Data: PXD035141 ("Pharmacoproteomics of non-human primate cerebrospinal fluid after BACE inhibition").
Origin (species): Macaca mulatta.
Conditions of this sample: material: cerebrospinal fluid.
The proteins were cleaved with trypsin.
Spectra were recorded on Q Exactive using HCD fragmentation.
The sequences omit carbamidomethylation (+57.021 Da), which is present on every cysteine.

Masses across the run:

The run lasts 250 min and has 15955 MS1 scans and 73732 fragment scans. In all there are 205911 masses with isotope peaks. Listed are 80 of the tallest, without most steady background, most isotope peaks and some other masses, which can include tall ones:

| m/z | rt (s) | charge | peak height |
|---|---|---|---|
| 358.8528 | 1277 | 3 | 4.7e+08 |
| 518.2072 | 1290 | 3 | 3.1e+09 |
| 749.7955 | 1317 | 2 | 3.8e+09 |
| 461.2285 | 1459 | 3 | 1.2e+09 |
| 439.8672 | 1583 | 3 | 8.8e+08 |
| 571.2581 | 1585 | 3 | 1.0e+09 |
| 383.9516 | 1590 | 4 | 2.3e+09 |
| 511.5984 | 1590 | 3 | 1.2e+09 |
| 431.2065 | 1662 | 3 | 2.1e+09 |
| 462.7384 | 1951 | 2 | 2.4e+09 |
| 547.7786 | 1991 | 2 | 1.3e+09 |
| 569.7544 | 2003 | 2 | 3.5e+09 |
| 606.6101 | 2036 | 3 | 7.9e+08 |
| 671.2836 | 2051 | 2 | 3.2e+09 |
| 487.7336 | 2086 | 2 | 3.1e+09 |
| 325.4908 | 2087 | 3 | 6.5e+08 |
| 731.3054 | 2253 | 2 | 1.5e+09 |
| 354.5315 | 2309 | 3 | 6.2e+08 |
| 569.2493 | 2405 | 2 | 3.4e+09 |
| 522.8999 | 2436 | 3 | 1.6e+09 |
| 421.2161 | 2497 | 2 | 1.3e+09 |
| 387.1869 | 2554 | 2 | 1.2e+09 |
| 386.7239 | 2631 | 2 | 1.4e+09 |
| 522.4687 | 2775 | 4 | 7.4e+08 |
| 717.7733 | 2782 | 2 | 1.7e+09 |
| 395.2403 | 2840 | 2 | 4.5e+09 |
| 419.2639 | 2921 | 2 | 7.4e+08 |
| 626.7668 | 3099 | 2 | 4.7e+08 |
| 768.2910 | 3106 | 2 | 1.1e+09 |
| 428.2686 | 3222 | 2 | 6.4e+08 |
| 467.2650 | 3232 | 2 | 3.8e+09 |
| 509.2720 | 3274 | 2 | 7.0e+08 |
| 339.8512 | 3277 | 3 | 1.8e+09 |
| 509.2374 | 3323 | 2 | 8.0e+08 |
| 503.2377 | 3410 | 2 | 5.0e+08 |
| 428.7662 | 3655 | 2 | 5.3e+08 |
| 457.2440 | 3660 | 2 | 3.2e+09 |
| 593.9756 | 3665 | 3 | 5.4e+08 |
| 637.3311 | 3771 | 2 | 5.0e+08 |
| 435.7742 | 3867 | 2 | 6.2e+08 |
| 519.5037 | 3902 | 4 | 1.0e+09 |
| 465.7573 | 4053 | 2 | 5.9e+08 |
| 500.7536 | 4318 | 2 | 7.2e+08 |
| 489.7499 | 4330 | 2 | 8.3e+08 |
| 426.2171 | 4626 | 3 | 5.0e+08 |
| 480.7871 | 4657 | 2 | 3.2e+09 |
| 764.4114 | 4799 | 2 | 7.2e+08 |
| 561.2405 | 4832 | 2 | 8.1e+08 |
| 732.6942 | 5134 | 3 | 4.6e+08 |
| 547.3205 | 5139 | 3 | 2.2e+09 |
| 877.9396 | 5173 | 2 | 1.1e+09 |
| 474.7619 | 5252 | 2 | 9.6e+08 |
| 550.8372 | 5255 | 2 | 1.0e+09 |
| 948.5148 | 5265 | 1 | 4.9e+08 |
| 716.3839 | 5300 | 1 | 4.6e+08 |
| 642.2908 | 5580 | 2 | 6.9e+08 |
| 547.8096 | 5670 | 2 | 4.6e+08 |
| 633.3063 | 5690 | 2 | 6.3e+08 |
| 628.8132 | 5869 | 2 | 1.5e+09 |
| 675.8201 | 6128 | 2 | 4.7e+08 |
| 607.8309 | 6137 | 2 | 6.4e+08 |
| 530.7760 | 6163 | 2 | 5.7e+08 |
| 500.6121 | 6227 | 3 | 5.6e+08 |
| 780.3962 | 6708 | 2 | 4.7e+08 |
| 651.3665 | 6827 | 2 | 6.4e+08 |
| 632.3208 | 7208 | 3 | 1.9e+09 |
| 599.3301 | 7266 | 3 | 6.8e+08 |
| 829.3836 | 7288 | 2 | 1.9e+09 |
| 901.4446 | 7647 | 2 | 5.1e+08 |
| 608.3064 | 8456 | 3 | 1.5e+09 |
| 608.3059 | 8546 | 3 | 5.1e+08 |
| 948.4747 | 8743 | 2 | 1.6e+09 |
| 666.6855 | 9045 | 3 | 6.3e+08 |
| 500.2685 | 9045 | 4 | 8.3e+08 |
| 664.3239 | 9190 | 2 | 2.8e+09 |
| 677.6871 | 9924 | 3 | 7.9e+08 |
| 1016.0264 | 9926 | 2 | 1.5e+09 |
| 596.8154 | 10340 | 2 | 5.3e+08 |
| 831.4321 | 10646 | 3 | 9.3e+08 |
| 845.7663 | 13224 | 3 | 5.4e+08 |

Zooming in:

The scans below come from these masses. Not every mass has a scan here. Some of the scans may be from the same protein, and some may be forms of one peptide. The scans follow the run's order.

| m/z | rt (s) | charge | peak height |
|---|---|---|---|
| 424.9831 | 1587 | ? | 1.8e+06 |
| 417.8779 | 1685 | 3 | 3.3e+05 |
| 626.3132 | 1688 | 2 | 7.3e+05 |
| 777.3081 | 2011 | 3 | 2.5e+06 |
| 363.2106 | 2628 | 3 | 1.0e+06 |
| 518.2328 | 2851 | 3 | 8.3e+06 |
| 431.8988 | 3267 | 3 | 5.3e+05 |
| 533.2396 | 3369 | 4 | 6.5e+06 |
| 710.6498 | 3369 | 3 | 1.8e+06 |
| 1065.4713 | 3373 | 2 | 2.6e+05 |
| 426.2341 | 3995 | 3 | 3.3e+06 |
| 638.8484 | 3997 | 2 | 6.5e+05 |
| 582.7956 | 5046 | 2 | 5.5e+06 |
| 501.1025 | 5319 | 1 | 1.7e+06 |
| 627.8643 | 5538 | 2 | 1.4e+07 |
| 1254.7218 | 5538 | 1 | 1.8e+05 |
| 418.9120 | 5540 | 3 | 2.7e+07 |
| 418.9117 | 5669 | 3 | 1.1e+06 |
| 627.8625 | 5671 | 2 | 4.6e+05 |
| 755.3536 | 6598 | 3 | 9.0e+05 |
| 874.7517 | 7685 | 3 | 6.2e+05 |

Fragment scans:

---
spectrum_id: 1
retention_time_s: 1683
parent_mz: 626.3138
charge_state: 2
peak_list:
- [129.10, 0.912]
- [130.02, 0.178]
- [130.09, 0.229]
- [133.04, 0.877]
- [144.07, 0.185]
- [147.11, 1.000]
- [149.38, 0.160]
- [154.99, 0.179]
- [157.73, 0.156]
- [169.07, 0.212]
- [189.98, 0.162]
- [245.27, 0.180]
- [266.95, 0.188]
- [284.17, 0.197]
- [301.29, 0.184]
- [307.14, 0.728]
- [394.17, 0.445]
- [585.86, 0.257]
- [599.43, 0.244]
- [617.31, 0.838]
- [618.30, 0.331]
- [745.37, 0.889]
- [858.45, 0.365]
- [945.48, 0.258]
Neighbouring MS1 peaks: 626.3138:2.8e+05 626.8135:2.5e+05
Possible peptides:
  RVCTVELSCK - 90%
Source protein: Proteoglycan 4 (PRG4, A0A1D5Q058)
Fragment assignments: 147.11: y1 | 307.14: y2 | 394.17: y3 | 745.37: b6 | 858.45: b7 | 945.48: b8 | 129.10: y1-H2O | 130.09: y1-NH3 | 618.30: y5-H2O | 617.31: p-H2O++ | 133.04: immonium C(cam)

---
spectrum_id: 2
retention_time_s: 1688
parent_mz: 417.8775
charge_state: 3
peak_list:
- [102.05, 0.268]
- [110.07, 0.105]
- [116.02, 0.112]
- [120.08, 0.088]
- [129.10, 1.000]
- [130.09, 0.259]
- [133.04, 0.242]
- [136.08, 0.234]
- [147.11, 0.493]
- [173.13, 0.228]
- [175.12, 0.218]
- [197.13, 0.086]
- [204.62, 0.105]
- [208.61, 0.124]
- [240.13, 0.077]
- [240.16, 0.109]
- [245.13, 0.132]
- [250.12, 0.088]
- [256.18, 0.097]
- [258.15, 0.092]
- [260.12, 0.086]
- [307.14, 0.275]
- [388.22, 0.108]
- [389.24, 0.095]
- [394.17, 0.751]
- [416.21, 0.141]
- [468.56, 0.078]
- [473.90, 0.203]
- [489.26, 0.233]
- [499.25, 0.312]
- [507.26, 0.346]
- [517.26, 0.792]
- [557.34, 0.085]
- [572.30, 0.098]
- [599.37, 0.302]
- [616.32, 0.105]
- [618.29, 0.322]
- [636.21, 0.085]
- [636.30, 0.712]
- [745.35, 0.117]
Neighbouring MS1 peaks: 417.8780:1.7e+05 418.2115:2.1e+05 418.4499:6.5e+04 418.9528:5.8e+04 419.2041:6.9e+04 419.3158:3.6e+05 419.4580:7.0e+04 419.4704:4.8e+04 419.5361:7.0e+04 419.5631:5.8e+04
The same neutral mass as scan 1, at another charge and at about the same time. Recurring here: scan 1's y1, y2 and y3.
Possible peptides:
  RVCTVELSCK - 99%
Source protein: Proteoglycan 4 (PRG4, A0A1D5Q058)
Fragment assignments: 147.11: y1 | 307.14: y2 | 394.17: y3 | 507.26: y4 | 636.30: y5 | 256.18: b2 | 416.21: b3 | 208.61: b3++ | 517.26: b4 | 616.32: b5 | 129.10: y1-H2O | 130.09: y1-NH3 | 618.29: y5-H2O | 120.08: b2-NH3++ | 499.25: b4-H2O | 250.12: b4-H2O++ | 489.26: a4 | 102.05: immonium E | 133.04: immonium C(cam)

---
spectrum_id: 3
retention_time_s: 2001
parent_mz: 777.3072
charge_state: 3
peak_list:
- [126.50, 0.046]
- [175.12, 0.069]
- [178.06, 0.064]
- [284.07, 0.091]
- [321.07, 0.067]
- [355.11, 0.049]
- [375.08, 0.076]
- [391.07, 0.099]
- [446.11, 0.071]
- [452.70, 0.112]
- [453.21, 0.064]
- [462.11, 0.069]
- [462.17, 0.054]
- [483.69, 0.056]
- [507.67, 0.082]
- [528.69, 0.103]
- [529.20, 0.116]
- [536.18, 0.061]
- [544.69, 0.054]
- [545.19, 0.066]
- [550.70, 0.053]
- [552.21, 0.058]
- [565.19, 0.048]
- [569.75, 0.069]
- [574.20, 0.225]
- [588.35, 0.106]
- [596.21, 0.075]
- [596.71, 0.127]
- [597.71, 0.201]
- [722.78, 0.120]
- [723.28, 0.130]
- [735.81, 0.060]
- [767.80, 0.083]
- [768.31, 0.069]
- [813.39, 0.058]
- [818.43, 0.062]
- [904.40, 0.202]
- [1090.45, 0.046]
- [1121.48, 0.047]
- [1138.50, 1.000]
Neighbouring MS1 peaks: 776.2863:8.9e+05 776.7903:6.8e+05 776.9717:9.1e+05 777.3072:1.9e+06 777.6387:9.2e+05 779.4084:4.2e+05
Possible peptides:
  CCCPRGLWM[Oxidation]LSAPCCDDR - 30%
  other - 70%
Source protein: [Pyruvate dehydrogenase [acetyl-transferring]]-phosphatase 1, mitochondrial (PDP1, H9FW49), if the peptide is right
Fragment assignments: 175.12: y1 | 565.19: y4 | 321.07: b2 | 1090.45: b8

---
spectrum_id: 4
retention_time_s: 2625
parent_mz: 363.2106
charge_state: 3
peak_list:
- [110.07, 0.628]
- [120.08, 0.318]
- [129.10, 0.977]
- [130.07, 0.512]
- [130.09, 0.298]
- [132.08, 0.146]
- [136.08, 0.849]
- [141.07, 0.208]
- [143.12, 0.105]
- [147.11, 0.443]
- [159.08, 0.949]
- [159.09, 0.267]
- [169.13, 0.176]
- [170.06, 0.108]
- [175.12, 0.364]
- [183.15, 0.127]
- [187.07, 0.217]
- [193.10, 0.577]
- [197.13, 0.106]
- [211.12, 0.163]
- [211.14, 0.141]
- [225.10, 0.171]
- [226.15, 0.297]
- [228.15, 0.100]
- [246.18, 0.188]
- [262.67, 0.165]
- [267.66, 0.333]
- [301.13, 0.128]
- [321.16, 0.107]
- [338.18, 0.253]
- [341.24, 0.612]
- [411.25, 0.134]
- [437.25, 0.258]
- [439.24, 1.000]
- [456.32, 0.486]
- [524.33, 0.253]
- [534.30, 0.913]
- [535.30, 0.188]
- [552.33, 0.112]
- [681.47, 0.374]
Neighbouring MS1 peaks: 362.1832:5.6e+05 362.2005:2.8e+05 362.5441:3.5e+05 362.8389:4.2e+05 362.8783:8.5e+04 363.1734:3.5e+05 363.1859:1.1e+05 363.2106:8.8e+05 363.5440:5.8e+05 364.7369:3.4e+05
Possible peptides:
  DAGYPKPIVK - 99%
Source protein: Proteoglycan 4 (PRG4, A0A1D5Q058)
Fragment assignments: 147.11: y1 | 246.18: y2 | 456.32: y4 | 681.47: y6 | 341.24: y6++ | 187.07: b2 | 129.10: y1-H2O | 130.09: y1-NH3 | 159.08: a2 | 136.08: immonium Y

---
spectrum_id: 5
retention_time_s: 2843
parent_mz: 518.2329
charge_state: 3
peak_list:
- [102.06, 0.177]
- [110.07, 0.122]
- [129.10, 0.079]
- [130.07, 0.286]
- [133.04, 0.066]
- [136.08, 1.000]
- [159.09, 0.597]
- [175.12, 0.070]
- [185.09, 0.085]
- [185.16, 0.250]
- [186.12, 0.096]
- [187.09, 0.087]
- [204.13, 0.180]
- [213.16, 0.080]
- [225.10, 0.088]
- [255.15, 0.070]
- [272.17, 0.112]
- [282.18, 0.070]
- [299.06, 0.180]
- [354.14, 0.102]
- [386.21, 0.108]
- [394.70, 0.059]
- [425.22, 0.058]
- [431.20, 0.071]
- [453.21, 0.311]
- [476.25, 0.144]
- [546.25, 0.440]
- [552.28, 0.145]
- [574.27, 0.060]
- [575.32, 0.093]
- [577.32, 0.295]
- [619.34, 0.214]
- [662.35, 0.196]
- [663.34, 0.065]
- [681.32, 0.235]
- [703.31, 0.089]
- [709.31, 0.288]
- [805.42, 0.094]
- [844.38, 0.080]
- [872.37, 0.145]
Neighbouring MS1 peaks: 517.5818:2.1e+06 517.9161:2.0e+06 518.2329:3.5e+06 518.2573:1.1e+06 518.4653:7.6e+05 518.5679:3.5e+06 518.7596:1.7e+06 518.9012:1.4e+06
Possible peptides:
  HSEVVEYYCNPR - 99%
Source protein: a variant or close relative of Complement factor H (CFH, H9H3P6)
Fragment assignments: 175.12: y1 | 272.17: y2 | 386.21: y3 | 546.25: y4 | 709.31: y5 | 872.37: y6 | 225.10: b2 | 354.14: b3 | 453.21: b4 | 552.28: b5 | 681.32: b6 | 844.38: b7 | 255.15: y2-NH3 | 425.22: a4 | 102.06: immonium E | 110.07: immonium H | 133.04: immonium C(cam) | 136.08: immonium Y

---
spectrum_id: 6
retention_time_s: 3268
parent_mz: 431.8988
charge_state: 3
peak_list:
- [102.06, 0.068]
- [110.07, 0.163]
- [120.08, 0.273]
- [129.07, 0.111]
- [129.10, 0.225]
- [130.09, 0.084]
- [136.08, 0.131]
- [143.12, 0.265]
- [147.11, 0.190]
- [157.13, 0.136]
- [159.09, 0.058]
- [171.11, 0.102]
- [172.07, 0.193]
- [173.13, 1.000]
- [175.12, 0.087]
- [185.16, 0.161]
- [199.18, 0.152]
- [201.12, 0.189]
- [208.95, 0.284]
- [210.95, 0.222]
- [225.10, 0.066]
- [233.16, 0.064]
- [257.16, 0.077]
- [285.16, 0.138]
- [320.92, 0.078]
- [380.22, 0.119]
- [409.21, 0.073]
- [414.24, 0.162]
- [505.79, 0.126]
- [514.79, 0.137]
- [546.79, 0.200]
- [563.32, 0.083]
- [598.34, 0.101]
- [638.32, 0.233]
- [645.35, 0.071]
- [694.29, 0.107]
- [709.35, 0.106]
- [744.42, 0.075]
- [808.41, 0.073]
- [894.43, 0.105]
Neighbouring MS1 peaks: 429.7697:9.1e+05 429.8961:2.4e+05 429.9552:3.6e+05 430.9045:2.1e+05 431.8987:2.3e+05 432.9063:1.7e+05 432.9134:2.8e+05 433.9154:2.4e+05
Possible peptides:
  SLGNIVM[Oxidation]VCRK with an M+1 precursor - 75%
  other - 25%
Source protein: Complement factor H (CFH, H9H3P6), if the peptide is right
Fragment assignments: 147.11: y1 | 709.35: y5 | 808.41: y6 | 546.79: y9++ | 201.12: b2 | 129.10: y1-H2O | 130.09: y1-NH3 | 645.35: y5-CH4SO | 744.42: y6-CH4SO | 514.79: y9-CH4SO++ | 173.13: a2 | 285.16: LGN internal

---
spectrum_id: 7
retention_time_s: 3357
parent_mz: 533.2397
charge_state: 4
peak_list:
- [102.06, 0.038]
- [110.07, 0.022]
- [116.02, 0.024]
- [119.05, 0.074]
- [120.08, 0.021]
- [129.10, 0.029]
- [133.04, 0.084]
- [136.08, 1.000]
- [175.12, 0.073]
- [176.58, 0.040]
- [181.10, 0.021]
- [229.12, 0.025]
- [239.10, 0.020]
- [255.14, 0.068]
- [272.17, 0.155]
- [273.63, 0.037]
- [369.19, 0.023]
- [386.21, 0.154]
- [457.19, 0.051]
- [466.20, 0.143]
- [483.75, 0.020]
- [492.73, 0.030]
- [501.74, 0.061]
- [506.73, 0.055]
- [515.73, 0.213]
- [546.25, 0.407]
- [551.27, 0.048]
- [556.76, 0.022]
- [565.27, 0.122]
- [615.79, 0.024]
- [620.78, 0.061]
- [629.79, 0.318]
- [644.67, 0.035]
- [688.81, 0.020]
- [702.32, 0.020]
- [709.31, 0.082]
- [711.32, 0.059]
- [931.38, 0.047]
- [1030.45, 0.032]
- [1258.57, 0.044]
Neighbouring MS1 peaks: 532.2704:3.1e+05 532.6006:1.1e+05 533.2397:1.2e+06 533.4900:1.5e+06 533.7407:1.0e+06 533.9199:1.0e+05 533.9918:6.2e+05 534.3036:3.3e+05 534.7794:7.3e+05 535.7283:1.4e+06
Compared with scan 5, this peptide measures about 577.25 Da heavier. The peaks in common include scan 5's y1, y2, y3, y4 and y5. Shifted by that mass: that scan's b3 to 931.38 (b7 here), b4 to 1030.45 (b8 here), b6 to 1258.57 (b10 here).
Possible peptides:
  EEYRHSEVVEYYCNPR - 99%
Source protein: a variant or close relative of Complement factor H (CFH, H9H3P6)
Fragment assignments: 175.12: y1 | 272.17: y2 | 386.21: y3 | 546.25: y4 | 273.63: y4++ | 709.31: y5 | 931.38: b7 | 466.20: b7++ | 1030.45: b8 | 515.73: b8++ | 565.27: b9++ | 1258.57: b10 | 629.79: b10++ | 711.32: b11++ | 255.14: y2-NH3 | 369.19: y3-NH3 | 457.19: b7-H2O++ | 506.73: b8-H2O++ | 620.78: b10-H2O++ | 102.06: a1 | 229.12: EV internal | 110.07: immonium H | 133.04: immonium C(cam) | 136.08: immonium Y

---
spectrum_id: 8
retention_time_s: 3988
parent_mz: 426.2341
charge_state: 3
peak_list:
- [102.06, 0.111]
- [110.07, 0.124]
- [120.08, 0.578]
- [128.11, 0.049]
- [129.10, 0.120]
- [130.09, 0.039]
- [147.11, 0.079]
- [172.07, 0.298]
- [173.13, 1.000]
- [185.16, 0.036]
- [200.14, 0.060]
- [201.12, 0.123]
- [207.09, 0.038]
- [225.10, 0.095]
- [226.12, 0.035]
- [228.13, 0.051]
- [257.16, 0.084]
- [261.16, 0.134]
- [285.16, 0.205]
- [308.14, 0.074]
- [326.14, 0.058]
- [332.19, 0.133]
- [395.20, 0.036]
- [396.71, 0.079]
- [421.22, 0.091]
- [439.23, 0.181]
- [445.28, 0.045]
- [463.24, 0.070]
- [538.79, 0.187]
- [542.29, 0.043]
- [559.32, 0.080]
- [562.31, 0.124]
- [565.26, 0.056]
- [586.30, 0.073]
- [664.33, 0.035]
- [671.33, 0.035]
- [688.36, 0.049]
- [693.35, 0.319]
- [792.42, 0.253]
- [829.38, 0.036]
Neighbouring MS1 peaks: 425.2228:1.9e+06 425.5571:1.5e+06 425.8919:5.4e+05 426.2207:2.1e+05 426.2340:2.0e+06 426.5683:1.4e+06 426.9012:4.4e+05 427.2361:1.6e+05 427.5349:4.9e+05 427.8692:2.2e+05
Possible peptides:
  SLGNIVMVCRK - 99%
Source protein: Complement factor H (CFH, H9H3P6)
Fragment assignments: 147.11: y1 | 463.24: y3 | 562.31: y4 | 693.35: y5 | 792.42: y6 | 396.71: y6++ | 538.79: y9++ | 201.12: b2 | 129.10: y1-H2O | 130.09: y1-NH3 | 173.13: a2 | 172.07: GN internal | 200.14: NI-CO internal | 228.13: NI internal | 285.16: LGN internal
Further peaks fit a co-eluting peptide: HSTIFENLANK, charge 3, m/z 425.22; its peaks: 225.10: b2 | 261.16: y2 | 326.14: b3 | 332.19: y3 | 439.23: b4 | 445.28: y4 | 559.32: y5 | 586.30: b5 | 688.36: y6 | 829.38: b7

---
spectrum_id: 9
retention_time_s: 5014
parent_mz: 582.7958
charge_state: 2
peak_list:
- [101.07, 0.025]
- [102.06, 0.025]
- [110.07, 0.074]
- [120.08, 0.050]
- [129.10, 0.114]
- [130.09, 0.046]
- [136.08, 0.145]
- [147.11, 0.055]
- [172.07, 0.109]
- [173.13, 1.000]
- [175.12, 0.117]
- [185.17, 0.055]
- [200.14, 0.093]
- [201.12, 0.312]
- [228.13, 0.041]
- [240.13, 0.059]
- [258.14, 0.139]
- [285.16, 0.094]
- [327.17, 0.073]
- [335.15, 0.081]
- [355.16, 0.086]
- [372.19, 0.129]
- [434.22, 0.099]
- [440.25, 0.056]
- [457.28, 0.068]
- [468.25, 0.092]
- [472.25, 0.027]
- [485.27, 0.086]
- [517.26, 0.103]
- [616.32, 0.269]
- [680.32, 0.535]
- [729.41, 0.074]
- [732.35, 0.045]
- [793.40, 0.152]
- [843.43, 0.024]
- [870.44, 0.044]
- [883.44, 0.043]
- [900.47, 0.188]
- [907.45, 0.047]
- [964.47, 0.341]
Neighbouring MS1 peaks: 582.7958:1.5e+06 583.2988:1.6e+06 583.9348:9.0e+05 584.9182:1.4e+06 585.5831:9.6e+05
Possible peptides:
  SLGNIVM[Oxidation]VCR - 99%
Source protein: Complement factor H (CFH, H9H3P6)
Fragment assignments: 175.12: y1 | 335.15: y2 | 434.22: y3 | 680.32: y5 | 793.40: y6 | 907.45: y7 | 964.47: y8 | 201.12: b2 | 258.14: b3 | 372.19: b4 | 485.27: b5 | 517.26: y4-CH4SO | 616.32: y5-CH4SO | 729.41: y6-CH4SO | 900.47: y8-CH4SO | 240.13: b3-H2O | 355.16: b4-NH3 | 468.25: b5-NH3 | 173.13: a2 | 457.28: a5 | 172.07: GN internal | 200.14: NI-CO internal | 228.13: NI internal | 285.16: LGN internal

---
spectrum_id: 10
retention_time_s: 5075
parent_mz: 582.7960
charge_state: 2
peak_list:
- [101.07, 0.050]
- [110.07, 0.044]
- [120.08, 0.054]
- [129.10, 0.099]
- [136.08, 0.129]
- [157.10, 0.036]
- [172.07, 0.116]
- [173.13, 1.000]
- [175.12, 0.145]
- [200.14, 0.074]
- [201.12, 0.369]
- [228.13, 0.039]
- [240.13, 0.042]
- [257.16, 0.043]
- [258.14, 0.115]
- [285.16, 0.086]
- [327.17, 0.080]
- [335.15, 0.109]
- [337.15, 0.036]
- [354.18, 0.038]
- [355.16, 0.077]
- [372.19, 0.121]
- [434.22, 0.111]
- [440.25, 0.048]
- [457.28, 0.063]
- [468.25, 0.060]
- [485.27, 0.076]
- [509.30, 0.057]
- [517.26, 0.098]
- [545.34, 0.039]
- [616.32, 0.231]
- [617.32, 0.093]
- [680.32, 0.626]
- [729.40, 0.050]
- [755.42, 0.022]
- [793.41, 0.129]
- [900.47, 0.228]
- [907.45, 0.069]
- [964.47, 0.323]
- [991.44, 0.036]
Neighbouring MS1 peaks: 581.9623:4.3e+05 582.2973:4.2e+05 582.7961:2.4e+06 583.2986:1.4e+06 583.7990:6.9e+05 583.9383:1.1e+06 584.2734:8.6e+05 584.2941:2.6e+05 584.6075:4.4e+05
Same precursor as scan 9. Recurring here: that scan's b5, y1, y2, y3, y5, y6, y7 and y8.
Possible peptides:
  SLGNIVM[Oxidation]VCR - 99%
Source protein: Complement factor H (CFH, H9H3P6)
Fragment assignments: 175.12: y1 | 335.15: y2 | 434.22: y3 | 680.32: y5 | 793.41: y6 | 907.45: y7 | 964.47: y8 | 201.12: b2 | 258.14: b3 | 372.19: b4 | 485.27: b5 | 517.26: y4-CH4SO | 616.32: y5-CH4SO | 900.47: y8-CH4SO | 240.13: b3-H2O | 354.18: b4-H2O | 355.16: b4-NH3 | 468.25: b5-NH3 | 173.13: a2 | 457.28: a5 | 172.07: GN internal | 200.14: NI-CO internal | 228.13: NI internal | 285.16: LGN internal

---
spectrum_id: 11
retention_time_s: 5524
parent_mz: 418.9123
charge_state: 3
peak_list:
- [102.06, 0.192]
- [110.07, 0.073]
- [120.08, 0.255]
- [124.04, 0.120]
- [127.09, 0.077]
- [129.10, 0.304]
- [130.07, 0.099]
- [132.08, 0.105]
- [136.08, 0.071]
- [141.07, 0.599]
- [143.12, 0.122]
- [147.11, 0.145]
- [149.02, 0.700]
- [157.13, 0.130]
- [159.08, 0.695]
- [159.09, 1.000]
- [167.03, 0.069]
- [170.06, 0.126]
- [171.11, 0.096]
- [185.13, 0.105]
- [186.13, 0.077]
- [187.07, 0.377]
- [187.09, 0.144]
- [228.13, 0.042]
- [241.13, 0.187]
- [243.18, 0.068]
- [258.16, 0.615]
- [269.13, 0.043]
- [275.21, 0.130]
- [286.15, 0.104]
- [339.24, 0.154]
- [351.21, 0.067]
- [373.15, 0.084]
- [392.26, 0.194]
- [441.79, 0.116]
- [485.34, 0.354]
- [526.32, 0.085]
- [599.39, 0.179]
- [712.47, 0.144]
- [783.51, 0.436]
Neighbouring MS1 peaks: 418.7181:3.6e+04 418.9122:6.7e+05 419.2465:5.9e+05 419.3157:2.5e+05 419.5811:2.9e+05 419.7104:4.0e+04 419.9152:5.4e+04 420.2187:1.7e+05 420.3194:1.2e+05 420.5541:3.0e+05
Possible peptides:
  GEWVALNPLKK - 99%
Source protein: Complement factor H (CFH, H9H3P6)
Fragment assignments: 147.11: y1 | 275.21: y2 | 485.34: y4 | 243.18: y4++ | 599.39: y5 | 712.47: y6 | 783.51: y7 | 392.26: y7++ | 441.79: y8++ | 187.07: b2 | 373.15: b3 | 129.10: y1-H2O | 526.32: y9-NH3++ | 159.08: a2 | 143.12: VA-CO internal | 157.13: AL-CO internal | 171.11: VA internal | 185.13: AL internal | 228.13: LN internal | 258.16: WV-CO internal | 286.15: WV internal | 339.24: PLK internal | 102.06: immonium E | 159.09: immonium W

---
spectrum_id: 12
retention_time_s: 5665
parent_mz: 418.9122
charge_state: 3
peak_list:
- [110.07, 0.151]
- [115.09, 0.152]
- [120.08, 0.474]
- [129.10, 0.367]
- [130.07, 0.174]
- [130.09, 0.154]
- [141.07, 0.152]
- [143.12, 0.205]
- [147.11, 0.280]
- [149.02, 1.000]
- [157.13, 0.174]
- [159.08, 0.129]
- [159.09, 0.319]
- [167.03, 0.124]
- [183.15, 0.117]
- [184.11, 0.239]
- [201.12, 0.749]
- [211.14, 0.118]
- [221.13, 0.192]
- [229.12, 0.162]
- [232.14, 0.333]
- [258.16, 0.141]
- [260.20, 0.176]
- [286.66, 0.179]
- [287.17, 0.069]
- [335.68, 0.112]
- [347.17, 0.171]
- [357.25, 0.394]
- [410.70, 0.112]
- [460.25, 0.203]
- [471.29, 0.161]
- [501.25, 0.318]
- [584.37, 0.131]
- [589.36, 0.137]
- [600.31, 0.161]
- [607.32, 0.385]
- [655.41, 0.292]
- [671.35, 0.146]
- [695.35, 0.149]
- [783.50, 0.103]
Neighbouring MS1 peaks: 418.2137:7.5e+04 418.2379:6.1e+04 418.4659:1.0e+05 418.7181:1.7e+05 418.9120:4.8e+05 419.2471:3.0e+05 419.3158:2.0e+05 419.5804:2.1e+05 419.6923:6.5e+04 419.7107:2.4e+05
Possible peptides:
  KGEWVALNPLK - 99%
Source protein: Complement factor H (CFH, H9H3P6)
Fragment assignments: 147.11: y1 | 260.20: y2 | 357.25: y3 | 471.29: y4 | 584.37: y5 | 655.41: y6 | 501.25: b4 | 600.31: b5 | 671.35: b6 | 129.10: y1-H2O | 130.09: y1-NH3 | 287.17: a3 | 159.09: immonium W

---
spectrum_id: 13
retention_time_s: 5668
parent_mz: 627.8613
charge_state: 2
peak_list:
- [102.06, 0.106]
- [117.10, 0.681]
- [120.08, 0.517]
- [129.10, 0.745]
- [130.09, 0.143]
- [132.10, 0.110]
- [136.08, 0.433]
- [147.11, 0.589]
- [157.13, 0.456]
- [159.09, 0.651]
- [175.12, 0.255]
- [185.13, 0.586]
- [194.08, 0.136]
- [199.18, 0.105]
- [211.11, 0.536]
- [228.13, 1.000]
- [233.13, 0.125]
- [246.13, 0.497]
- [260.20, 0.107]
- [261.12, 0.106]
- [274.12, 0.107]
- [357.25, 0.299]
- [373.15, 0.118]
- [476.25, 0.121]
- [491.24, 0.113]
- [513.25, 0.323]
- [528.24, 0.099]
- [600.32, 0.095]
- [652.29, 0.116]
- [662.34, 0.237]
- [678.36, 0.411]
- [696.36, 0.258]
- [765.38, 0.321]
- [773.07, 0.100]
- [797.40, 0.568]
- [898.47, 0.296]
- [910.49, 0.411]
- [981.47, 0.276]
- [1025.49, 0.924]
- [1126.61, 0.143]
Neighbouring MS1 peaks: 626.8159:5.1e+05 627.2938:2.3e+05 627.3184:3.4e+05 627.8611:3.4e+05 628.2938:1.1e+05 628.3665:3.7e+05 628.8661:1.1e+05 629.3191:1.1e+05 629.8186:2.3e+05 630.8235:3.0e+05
Same neutral mass as scan 12, at another charge and at about the same time. Recurring here: scan 12's b5, y1, y2 and y3.
Possible peptides:
  KGEWVALNPLK - 98%
Source protein: Complement factor H (CFH, H9H3P6)
Fragment assignments: 147.11: y1 | 260.20: y2 | 357.25: y3 | 1126.61: y10 | 600.32: b5 | 898.47: b8 | 129.10: y1-H2O | 130.09: y1-NH3 | 102.06: immonium E | 159.09: immonium W

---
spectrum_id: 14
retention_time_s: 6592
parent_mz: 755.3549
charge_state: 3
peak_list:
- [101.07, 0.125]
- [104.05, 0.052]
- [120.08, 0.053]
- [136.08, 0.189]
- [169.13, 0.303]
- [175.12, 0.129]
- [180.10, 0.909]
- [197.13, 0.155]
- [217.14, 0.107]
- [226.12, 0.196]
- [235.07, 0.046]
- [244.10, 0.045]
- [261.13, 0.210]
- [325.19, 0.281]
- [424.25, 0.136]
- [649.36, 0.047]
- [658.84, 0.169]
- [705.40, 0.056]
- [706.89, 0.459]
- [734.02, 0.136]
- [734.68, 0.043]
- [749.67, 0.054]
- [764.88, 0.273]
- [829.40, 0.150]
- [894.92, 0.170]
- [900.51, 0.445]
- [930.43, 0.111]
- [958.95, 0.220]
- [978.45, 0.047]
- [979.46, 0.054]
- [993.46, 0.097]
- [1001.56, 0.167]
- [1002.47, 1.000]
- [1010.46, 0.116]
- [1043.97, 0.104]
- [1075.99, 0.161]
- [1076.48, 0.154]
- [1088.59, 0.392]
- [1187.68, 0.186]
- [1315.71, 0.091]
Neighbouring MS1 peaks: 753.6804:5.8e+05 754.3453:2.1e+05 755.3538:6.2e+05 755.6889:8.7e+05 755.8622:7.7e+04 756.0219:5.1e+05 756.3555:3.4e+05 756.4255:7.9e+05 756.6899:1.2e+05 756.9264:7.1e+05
Possible peptides:
  IM[Oxidation]SGAMEPDREYYFGQVVR - 99%
Source protein: a variant or close relative of Complement factor H (CFH, H9H3P6)
Fragment assignments: 175.12: y1 | 705.40: y6 | 658.84: y10++ | 764.88: y12++ | 829.40: y13++ | 894.92: y14++ | 930.43: y15++ | 958.95: y16++ | 1002.47: y17++ | 1075.99: y18++ | 261.13: b2 | 993.46: y17-H2O++ | 197.13: b2-CH4SO | 734.02: p-CH4SO+++ | 101.07: immonium Q | 104.05: immonium M | 120.08: immonium F | 136.08: immonium Y

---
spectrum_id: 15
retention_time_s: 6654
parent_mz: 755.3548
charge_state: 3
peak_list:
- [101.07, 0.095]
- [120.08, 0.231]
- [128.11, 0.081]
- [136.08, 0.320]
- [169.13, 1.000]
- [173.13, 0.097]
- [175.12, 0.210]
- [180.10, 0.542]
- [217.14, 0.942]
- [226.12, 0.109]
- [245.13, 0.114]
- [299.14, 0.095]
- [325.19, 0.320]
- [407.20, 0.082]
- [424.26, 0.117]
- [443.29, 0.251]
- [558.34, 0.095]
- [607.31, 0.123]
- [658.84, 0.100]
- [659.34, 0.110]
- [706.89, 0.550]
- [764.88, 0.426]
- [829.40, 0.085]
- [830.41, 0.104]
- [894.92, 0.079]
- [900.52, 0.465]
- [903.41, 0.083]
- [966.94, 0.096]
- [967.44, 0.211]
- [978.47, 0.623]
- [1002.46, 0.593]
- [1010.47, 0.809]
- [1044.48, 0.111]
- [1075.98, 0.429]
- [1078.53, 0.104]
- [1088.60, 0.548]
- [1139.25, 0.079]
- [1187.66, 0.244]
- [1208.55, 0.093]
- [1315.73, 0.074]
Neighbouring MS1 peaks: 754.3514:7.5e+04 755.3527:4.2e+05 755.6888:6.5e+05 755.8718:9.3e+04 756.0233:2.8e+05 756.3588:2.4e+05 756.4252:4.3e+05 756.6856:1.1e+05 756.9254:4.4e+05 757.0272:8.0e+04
The same precursor as scan 14. A modification may sit on another residue here, which would move the fragments between the two sites. The peaks in common include that scan's y1, y10++, y12++, y13++ and y18++.
Possible peptides:
  IMSGAM[Oxidation]EPDREYYFGQVVR - 90%
Source protein: a variant or close relative of Complement factor H (CFH, H9H3P6)
Fragment assignments: 175.12: y1 | 558.34: y5 | 658.84: y10++ | 764.88: y12++ | 829.40: y13++ | 966.94: y16++ | 1010.47: y17++ | 1075.98: y18++ | 245.13: b2 | 978.47: y17-CH4SO++ | 217.14: a2 | 101.07: immonium Q | 120.08: immonium F | 136.08: immonium Y | 659.34: y10++ iso1 | 967.44: y16++ iso1

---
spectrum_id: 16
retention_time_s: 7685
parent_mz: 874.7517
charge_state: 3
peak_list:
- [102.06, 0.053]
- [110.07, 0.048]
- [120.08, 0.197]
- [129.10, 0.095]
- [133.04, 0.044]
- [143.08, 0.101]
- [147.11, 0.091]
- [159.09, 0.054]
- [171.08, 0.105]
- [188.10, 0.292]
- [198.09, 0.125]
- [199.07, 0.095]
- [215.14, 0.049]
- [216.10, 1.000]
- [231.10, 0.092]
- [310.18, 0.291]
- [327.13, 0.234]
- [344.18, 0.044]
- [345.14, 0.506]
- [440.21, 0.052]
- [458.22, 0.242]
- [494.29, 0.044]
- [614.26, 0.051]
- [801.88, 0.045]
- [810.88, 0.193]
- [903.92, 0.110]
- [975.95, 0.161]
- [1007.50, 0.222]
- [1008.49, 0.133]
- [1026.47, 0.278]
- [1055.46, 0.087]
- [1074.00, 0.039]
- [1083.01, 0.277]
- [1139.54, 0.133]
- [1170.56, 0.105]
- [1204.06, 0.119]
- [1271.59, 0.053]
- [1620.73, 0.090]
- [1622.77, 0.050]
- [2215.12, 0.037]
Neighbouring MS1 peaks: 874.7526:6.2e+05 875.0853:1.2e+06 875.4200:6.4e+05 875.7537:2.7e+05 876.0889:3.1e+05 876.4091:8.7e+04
Possible peptides:
  NTEILTGSWPDHTYPEGTEAIYK - 99%
Source protein: Complement factor H (CFH, H9H3P6)
Fragment assignments: 147.11: y1 | 310.18: y2 | 494.29: y4 | 1007.50: y9 | 1170.56: y10 | 1271.59: y11 | 1620.73: y14 | 810.88: y14++ | 903.92: y15++ | 975.95: y17++ | 1026.47: y18++ | 1083.01: y19++ | 1139.54: y20++ | 1204.06: y21++ | 216.10: b2 | 345.14: b3 | 458.22: b4 | 129.10: y1-H2O | 801.88: y14-H2O++ | 1074.00: y19-H2O++ | 198.09: b2-H2O | 199.07: b2-NH3 | 327.13: b3-H2O | 440.21: b4-H2O | 188.10: a2 | 215.14: LT internal | 231.10: TE internal | 344.18: TEI internal | 102.06: immonium E | 110.07: immonium H | 159.09: immonium W

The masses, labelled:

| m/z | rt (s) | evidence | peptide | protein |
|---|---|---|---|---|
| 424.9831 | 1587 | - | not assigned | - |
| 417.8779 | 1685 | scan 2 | RVCTVELSCK | PRG4 |
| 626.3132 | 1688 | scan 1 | RVCTVELSCK | PRG4 |
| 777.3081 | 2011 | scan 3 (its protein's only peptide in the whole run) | CCCPRGLWM[Oxidation]LSAPCCDDR (only a guess) | PDP1, if the peptide is right (rests on one peptide) |
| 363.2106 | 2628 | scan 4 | DAGYPKPIVK | PRG4 |
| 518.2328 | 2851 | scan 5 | HSEVVEYYCNPR | a variant or close relative of CFH |
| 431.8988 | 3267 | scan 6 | SLGNIVM[Oxidation]VCRK with an M+1 precursor (uncertain) | CFH, if the peptide is right |
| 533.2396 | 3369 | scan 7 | EEYRHSEVVEYYCNPR | a variant or close relative of CFH |
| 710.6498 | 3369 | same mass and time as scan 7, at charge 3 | EEYRHSEVVEYYCNPR | a variant or close relative of CFH |
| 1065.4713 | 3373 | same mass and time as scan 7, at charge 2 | EEYRHSEVVEYYCNPR | a variant or close relative of CFH |
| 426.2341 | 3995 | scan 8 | SLGNIVMVCRK | CFH |
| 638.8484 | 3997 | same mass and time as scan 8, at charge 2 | SLGNIVMVCRK | CFH |
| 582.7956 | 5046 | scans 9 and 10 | SLGNIVM[Oxidation]VCR | CFH |
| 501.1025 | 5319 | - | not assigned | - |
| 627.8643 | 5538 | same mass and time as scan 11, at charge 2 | GEWVALNPLKK | CFH |
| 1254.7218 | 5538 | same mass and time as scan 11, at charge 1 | GEWVALNPLKK | CFH |
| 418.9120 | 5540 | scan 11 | GEWVALNPLKK | CFH |
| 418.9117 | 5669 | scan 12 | KGEWVALNPLK | CFH |
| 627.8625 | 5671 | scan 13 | KGEWVALNPLK | CFH |
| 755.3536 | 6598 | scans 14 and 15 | IM[Oxidation]SGAMEPDREYYFGQVVR | a variant or close relative of CFH |
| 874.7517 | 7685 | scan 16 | NTEILTGSWPDHTYPEGTEAIYK | CFH |

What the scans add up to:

- Scans 1, 2 and 4: 2 peptides of Proteoglycan 4 (PRG4, A0A1D5Q058). These scans cover residues 62-71 and 1172-1181 of its 1351 residues.
- Scans 5, 7, 8, 9, 10, 11, 12, 13, 14, 15 and 16: 8 peptides of Complement factor H (CFH, H9H3P6) or of its close relatives. Scan 6 may belong here too.